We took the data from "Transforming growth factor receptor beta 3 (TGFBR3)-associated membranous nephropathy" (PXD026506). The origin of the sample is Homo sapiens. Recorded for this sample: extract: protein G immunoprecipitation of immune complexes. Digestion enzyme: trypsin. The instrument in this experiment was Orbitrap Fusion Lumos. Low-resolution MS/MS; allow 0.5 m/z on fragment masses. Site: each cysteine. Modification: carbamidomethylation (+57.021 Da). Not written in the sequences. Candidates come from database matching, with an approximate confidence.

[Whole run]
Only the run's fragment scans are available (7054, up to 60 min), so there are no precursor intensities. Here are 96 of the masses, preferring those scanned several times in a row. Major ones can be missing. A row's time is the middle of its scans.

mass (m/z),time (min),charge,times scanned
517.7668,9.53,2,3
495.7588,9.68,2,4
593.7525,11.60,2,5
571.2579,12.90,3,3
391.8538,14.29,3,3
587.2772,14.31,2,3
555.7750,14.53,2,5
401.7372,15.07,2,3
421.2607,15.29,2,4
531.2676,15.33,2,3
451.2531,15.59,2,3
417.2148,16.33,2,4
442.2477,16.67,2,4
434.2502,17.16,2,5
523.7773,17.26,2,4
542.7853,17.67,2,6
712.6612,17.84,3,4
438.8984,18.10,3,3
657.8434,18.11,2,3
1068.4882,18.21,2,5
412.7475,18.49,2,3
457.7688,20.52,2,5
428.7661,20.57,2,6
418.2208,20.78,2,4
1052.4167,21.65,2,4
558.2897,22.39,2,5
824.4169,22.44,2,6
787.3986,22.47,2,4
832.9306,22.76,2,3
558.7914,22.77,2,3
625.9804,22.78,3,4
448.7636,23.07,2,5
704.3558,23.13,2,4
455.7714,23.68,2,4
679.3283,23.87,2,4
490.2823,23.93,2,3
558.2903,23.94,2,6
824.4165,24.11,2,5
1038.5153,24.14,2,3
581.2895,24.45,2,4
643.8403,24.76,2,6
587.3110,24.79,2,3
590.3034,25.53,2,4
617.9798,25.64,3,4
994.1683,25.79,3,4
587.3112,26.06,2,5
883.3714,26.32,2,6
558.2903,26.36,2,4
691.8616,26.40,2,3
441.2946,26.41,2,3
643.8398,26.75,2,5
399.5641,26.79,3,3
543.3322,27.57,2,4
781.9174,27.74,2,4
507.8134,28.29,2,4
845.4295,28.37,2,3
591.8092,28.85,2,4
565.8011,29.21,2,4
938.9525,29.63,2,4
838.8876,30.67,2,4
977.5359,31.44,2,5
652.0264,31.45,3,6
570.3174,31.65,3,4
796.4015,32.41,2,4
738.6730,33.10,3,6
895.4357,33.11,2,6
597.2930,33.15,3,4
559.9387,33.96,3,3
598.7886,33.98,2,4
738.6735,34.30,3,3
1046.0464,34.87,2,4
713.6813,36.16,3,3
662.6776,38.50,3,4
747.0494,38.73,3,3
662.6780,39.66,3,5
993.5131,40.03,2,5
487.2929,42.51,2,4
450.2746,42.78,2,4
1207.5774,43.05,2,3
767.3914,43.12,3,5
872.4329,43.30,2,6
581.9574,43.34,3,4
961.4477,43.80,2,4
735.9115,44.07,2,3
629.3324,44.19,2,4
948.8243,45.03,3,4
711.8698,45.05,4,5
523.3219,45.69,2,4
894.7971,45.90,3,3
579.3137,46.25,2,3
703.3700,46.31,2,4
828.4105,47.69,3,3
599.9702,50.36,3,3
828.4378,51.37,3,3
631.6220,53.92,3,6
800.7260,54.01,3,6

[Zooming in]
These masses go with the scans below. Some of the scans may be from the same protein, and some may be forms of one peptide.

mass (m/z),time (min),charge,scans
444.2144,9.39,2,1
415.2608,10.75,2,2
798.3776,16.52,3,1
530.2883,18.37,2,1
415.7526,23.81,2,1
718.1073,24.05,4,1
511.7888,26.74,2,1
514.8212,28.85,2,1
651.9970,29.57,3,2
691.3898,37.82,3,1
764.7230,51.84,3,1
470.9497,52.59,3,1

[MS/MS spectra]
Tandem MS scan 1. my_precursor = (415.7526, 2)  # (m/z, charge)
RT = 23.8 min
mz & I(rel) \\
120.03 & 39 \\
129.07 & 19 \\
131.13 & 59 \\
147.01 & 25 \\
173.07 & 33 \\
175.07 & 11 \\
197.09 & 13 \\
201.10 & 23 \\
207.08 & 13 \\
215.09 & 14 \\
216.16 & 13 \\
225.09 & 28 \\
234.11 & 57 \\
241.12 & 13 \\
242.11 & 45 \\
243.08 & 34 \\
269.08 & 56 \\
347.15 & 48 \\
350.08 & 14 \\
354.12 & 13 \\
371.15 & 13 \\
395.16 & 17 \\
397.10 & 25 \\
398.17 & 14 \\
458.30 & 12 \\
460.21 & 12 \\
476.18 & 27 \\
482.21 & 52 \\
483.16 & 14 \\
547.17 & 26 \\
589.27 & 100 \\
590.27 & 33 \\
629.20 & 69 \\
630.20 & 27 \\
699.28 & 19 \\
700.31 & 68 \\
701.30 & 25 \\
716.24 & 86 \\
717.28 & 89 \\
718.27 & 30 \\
Putative peptide: none found

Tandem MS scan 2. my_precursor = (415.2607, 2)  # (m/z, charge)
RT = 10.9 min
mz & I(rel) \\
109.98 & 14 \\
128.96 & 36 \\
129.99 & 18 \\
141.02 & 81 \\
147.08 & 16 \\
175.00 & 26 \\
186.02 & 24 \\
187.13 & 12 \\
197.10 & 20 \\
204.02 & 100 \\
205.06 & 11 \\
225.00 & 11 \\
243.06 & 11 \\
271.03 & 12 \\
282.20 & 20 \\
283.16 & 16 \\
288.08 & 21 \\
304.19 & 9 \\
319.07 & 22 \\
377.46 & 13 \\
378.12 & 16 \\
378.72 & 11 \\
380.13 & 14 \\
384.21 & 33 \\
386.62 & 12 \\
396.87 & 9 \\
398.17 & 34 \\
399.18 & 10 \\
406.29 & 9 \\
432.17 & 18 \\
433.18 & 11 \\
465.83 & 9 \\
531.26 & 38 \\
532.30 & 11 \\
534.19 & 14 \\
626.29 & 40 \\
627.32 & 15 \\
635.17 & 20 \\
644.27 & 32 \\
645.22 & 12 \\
Putative peptide: GKLVEVGK [99%]
Assignments:
mz,ion
128.96,y_1-H2O
147.08,y_1
186.02,b_2
204.02,y_2
271.03,a_3
380.13,b_4-H2O
386.62,y_7++
398.17,b_4
399.18,b_4 isotope
406.29,p-H2O++
432.17,y_4
531.26,y_5
532.30,y_5 isotope
626.29,b_6
644.27,y_6
645.22,y_6 isotope

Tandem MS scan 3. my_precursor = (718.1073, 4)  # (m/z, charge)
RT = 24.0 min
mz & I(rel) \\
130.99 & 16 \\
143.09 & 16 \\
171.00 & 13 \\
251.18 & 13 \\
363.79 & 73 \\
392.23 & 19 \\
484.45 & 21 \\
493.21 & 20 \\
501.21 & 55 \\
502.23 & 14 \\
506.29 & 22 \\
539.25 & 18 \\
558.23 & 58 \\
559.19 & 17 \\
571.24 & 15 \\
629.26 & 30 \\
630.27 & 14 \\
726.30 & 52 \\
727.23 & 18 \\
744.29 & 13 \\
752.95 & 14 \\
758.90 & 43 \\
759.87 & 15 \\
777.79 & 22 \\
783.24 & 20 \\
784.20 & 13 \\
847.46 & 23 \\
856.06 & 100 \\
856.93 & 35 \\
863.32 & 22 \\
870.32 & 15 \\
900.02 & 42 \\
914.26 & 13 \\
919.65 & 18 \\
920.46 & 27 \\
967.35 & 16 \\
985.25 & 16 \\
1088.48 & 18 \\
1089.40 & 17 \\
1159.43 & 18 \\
Putative peptide: GLTGPIGPP[Oxidation]GPAGAP[Oxidation]GDKGESGPSGPAGPTGAR [35%]; or none of these [65%]
Assignments:
mz,ion
143.09,a_2
171.00,b_2
251.18,y_5++
363.79,y_8++
392.23,y_9++
484.45,y_11++
501.21,y_5
502.23,y_5 isotope
539.25,b_6
558.23,y_6
559.19,y_6 isotope
571.24,y_19+++ or b_14-H2O++
629.26,y_7
630.27,y_7 isotope
726.30,y_8
727.23,y_8 isotope
758.90,y_26+++
777.79,b_18-H2O++ or y_27+++
783.24,y_9
784.20,y_9 isotope
856.06,y_19++
863.32,b_10
870.32,y_10
967.35,y_11
1088.48,b_13
1159.43,b_14

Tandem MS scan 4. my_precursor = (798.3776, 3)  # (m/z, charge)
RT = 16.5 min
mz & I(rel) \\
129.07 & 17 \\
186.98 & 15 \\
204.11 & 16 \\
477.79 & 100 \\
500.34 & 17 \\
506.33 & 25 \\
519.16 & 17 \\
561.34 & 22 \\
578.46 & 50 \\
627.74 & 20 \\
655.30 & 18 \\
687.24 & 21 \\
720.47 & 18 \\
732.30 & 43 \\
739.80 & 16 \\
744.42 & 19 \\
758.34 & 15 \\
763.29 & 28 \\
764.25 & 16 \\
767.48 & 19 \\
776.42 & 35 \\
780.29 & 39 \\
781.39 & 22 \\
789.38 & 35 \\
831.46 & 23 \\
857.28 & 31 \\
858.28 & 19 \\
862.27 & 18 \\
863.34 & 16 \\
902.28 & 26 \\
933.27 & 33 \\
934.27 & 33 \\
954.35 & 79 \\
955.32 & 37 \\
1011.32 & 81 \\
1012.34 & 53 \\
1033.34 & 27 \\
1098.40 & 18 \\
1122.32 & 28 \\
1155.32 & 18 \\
Putative peptide: RSAGGGAGPGGAAGGGVGGGDEPGSPAQGK [60%]; or none of these [40%]
Assignments:
mz,ion
129.07,a_1 or y_1-H2O
186.98,b_4++ or y_2-NH3
204.11,y_2
500.34,y_5
954.35,y_24++
1011.32,y_26++

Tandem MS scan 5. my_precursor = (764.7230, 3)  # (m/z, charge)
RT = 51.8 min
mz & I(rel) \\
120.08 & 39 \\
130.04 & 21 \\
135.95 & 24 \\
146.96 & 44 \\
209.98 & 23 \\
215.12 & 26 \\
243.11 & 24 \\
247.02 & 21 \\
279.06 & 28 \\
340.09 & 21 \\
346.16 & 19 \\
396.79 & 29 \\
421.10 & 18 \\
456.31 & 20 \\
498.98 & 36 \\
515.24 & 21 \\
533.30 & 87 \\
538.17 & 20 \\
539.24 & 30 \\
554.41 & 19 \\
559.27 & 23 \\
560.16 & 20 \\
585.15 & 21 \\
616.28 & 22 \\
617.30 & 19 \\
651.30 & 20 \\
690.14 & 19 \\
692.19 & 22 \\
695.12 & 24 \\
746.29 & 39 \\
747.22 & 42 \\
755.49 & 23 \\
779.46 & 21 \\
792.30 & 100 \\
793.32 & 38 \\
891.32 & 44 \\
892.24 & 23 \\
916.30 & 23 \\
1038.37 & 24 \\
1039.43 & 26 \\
Putative peptide: no reliable match

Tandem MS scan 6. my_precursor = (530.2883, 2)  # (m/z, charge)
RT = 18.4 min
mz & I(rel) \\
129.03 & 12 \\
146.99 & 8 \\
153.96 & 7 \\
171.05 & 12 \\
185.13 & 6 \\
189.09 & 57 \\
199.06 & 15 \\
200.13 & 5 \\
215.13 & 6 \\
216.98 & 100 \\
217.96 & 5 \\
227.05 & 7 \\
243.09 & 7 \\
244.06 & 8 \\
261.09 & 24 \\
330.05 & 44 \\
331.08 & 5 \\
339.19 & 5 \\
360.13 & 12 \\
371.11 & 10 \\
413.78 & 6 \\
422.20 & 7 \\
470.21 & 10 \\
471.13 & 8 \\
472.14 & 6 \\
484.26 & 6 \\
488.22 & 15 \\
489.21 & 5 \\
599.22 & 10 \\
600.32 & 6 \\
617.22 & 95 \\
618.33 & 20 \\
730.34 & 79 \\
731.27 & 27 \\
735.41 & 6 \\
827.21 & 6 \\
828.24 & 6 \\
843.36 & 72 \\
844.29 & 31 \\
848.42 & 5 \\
Putative peptide: SELIEQVNK [99%]
Assignments:
mz,ion
129.03,y_1-H2O
146.99,y_1
189.09,a_2
199.06,b_2-H2O
216.98,b_2
243.09,y_2-H2O
244.06,y_2-NH3
261.09,y_2
330.05,b_3
360.13,y_3
422.20,y_7++
470.21,y_4-H2O
488.22,y_4
489.21,y_4 isotope
599.22,y_5-H2O
617.22,y_5
618.33,y_5 isotope
730.34,y_6
731.27,y_6 isotope
843.36,y_7
844.29,y_7 isotope

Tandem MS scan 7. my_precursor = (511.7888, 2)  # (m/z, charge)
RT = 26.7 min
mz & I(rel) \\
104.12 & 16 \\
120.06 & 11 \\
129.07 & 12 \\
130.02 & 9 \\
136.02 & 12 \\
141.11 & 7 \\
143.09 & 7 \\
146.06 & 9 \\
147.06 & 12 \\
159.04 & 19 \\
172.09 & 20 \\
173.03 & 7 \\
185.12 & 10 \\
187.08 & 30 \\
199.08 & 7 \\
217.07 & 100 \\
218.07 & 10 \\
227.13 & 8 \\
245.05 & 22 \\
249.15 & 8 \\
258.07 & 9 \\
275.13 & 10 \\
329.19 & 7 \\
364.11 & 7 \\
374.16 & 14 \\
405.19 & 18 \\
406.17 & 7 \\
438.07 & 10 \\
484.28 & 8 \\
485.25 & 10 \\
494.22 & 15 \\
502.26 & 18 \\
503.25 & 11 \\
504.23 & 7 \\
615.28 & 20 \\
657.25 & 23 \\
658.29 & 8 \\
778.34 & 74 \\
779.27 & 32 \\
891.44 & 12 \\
Putative peptide: MIYLQVQK [99%]
Assignments:
mz,ion
129.07,y_1-H2O
136.02,imm(Y)
147.06,y_1
217.07,a_2
227.13,b_2-H2O
245.05,b_2
258.07,y_2-NH3
275.13,y_2
374.16,y_3
485.25,y_4-NH3
502.26,y_4
615.28,y_5
778.34,y_6
779.27,y_6 isotope
891.44,y_7

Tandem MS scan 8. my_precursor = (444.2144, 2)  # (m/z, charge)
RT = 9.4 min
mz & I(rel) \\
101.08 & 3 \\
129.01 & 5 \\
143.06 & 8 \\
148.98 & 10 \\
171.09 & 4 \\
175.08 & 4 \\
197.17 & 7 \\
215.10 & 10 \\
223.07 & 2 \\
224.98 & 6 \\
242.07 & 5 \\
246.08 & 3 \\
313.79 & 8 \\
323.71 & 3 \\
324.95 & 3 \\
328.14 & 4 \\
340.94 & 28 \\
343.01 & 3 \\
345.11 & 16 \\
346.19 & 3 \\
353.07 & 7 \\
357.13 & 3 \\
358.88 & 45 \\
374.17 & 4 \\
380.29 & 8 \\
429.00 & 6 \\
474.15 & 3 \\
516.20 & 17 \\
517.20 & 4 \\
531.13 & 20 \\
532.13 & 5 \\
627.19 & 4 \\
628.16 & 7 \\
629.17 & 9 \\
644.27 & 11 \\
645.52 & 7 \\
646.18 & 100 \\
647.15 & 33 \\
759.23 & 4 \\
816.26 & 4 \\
Putative peptide: GSPDGDLAR [99%]
Assignments:
mz,ion
175.08,y_1
242.07,b_3
246.08,y_2
323.71,y_6++
340.94,y_3-H2O
357.13,b_4
358.88,y_3
474.15,y_4
531.13,y_5
532.13,y_5 isotope
628.16,y_6-H2O
629.17,y_6-NH3
646.18,y_6
647.15,y_6 isotope

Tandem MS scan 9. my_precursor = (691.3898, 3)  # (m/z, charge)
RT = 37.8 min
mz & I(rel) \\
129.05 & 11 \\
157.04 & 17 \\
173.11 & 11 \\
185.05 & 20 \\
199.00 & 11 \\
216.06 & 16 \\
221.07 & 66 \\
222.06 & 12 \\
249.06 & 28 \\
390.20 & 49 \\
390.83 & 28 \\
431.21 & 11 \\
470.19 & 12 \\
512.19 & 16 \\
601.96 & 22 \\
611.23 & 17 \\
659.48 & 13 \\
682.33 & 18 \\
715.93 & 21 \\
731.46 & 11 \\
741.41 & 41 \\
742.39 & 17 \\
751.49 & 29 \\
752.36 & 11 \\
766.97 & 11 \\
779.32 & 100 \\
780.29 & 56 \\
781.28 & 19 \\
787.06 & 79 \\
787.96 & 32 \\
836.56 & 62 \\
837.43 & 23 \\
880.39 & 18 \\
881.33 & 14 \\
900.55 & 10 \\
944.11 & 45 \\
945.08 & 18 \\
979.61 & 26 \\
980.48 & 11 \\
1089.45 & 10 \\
Putative peptide: IASQVAALDLGYKPGVEAIR picked at isotope +1 [90%]
Assignments:
mz,ion
157.04,a_2 or y_1-H2O
185.05,b_2
470.19,y_4-H2O
601.96,y_11++ or b_12++
659.48,y_12++
715.93,y_13++
741.41,y_7
742.39,y_7 isotope
751.49,y_14++
787.06,y_15++
836.56,y_16++
900.55,y_17++
944.11,y_18++
979.61,y_19++
1089.45,y_10

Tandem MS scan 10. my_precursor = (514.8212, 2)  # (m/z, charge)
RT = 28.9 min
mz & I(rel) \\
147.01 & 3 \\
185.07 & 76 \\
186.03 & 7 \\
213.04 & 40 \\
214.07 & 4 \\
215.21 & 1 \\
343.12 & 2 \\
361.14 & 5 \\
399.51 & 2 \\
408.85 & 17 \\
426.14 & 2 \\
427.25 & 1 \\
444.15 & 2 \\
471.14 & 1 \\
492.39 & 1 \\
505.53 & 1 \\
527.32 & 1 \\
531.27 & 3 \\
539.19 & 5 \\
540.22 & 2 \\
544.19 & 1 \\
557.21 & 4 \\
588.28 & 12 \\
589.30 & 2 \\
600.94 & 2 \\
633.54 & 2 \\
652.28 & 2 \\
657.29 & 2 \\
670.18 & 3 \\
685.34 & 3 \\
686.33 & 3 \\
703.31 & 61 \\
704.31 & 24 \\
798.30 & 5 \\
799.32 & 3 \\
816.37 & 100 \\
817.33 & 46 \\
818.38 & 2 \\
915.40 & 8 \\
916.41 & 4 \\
Putative peptide: no peptide assigned

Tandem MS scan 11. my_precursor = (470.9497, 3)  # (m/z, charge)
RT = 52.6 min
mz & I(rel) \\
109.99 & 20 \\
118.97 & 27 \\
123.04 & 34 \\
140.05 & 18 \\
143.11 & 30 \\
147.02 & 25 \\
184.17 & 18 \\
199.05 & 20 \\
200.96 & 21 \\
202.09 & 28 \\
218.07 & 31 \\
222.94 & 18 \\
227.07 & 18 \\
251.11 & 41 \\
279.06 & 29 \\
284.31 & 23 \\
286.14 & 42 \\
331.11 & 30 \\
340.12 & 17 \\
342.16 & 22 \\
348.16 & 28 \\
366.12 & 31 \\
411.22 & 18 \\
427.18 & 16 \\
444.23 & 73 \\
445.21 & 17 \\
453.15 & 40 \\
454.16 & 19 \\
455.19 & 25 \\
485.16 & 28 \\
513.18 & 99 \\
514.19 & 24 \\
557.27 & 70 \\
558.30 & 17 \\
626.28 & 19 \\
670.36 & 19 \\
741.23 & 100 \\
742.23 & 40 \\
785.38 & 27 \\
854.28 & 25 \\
Putative peptide: HLDFLDILLLAK [99%]
Assignments:
mz,ion
109.99,imm(H)
147.02,y_1
218.07,y_2
251.11,b_2
331.11,y_3
348.16,b_3-H2O
366.12,b_3
427.18,y_4-NH3
444.23,y_4
445.21,y_4 isotope
485.16,a_4
513.18,b_4
514.19,b_4 isotope
557.27,y_5
558.30,y_5 isotope
626.28,b_5
670.36,y_6
741.23,b_6
742.23,b_6 isotope
785.38,y_7
854.28,b_7

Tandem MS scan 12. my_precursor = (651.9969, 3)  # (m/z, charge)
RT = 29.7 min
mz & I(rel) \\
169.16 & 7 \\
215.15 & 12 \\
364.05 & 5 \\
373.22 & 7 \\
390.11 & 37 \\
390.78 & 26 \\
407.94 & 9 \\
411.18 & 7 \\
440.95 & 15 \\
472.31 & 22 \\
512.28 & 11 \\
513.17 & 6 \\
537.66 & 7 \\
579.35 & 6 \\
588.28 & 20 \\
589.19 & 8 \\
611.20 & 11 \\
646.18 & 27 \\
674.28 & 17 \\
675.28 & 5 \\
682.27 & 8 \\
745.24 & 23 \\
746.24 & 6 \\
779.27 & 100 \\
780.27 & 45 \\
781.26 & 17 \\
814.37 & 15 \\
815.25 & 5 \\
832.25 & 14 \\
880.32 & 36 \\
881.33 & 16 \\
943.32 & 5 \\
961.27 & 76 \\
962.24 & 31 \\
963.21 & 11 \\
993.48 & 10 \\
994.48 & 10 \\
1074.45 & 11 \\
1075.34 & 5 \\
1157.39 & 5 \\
Putative peptide: KYSDPSQPGNTVLHPGTR [90%]
Assignments:
mz,ion
390.11,y_7++
440.95,y_8++
537.66,b_10++
579.35,b_11-H2O++
588.28,b_11++
646.18,p-H2O+++
682.27,y_13++
779.27,y_7
780.27,y_7 isotope
832.25,y_16++
880.32,y_8
881.33,y_8 isotope
943.32,b_9-NH3
994.48,y_9
1074.45,b_10
1075.34,b_10 isotope
1157.39,b_11-H2O

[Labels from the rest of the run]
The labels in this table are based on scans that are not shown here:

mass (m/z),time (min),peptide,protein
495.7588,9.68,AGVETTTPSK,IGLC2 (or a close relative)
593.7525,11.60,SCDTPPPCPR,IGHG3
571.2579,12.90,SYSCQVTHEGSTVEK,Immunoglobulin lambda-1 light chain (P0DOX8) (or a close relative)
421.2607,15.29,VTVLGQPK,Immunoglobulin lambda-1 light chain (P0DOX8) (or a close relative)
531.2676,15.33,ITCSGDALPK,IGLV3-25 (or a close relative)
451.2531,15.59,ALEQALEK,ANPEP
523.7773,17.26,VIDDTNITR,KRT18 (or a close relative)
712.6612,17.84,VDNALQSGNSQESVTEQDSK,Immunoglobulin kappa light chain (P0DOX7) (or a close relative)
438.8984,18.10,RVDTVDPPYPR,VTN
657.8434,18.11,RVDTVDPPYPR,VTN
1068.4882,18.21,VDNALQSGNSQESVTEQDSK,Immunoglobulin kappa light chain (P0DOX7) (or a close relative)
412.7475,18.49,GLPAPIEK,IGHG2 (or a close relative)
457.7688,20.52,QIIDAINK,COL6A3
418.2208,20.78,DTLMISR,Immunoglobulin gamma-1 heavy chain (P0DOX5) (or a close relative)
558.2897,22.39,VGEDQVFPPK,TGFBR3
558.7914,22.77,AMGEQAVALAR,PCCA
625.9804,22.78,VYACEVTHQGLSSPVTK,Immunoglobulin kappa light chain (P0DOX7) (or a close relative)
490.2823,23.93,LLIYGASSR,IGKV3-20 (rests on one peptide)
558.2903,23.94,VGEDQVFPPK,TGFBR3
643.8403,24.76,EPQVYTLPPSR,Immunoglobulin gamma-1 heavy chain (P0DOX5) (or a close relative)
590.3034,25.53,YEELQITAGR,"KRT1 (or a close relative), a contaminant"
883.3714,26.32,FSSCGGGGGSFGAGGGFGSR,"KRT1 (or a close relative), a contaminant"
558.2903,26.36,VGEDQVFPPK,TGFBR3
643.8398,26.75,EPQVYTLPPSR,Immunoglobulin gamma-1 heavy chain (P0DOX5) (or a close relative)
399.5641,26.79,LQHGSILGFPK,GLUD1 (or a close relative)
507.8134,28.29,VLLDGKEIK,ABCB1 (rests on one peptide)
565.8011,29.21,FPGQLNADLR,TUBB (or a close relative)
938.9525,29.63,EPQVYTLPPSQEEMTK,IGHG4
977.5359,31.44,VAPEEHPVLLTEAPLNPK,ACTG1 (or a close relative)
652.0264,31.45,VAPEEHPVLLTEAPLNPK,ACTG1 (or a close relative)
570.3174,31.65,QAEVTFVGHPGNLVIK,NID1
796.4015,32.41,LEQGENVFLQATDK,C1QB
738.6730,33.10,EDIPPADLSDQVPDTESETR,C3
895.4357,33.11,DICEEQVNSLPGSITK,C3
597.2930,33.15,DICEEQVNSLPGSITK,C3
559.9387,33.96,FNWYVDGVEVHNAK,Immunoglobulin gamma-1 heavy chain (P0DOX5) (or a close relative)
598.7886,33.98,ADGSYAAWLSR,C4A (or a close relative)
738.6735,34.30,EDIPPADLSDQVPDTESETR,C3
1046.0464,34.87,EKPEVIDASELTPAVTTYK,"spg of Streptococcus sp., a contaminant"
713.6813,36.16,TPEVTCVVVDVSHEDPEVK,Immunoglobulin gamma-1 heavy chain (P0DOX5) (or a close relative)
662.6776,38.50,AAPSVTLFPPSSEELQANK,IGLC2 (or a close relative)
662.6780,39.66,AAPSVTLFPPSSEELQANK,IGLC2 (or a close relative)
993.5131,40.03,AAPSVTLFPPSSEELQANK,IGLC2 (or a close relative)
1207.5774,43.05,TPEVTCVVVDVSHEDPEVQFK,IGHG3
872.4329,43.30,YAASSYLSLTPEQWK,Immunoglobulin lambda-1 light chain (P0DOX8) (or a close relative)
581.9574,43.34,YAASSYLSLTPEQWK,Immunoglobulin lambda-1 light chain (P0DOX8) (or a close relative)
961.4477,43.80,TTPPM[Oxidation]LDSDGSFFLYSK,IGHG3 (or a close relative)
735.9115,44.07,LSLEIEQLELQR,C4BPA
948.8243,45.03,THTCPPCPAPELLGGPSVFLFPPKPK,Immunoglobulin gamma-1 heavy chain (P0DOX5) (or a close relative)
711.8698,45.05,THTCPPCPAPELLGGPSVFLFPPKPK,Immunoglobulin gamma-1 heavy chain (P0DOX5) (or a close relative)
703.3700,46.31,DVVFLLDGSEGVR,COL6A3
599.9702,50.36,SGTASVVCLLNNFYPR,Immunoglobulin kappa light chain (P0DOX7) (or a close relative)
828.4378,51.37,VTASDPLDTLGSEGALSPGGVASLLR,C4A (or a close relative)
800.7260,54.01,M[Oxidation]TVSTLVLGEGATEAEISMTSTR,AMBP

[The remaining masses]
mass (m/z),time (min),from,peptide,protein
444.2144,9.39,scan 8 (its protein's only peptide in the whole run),GSPDGDLAR,KIF12 (rests on one peptide)
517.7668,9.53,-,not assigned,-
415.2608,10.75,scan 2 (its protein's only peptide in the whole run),GKLVEVGK,PRSS46P (rests on one peptide)
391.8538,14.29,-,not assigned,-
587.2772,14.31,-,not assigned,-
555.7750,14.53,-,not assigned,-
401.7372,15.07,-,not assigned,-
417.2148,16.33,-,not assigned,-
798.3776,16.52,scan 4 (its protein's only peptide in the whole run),RSAGGGAGPGGAAGGGVGGGDEPGSPAQGK (uncertain),"TWIST1, if the peptide is right (rests on one peptide)"
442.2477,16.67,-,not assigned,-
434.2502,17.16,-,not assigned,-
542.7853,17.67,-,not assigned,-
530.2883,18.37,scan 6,SELIEQVNK,TINAG
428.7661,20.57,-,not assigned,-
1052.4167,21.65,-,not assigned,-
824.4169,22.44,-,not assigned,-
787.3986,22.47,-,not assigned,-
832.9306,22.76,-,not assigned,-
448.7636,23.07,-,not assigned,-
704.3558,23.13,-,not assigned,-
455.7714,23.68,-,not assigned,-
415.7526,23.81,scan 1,not assigned,-
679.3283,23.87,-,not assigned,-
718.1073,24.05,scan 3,GLTGPIGPP[Oxidation]GPAGAP[Oxidation]GDKGESGPSGPAGPTGAR (only a guess),"COL1A1, if the peptide is right"
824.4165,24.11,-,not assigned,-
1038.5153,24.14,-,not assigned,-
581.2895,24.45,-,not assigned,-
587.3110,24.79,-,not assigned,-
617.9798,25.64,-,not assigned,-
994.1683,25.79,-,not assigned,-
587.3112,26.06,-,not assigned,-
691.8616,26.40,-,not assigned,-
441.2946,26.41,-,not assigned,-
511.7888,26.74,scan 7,MIYLQVQK,SLC22A2
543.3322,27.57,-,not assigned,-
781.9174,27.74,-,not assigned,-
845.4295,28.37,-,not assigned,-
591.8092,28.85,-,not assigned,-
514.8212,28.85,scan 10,not assigned,-
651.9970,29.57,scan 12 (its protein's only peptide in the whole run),KYSDPSQPGNTVLHPGTR,LETM2 (rests on one peptide)
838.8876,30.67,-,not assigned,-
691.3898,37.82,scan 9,IASQVAALDLGYKPGVEAIR picked at isotope +1,-
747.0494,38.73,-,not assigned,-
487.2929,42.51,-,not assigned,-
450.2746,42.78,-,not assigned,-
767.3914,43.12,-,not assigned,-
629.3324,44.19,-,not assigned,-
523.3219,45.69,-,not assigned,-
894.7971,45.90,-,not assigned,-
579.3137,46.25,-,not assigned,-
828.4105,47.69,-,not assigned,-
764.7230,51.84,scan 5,not assigned,-
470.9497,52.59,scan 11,HLDFLDILLLAK,CYP4A11 (or a close relative)
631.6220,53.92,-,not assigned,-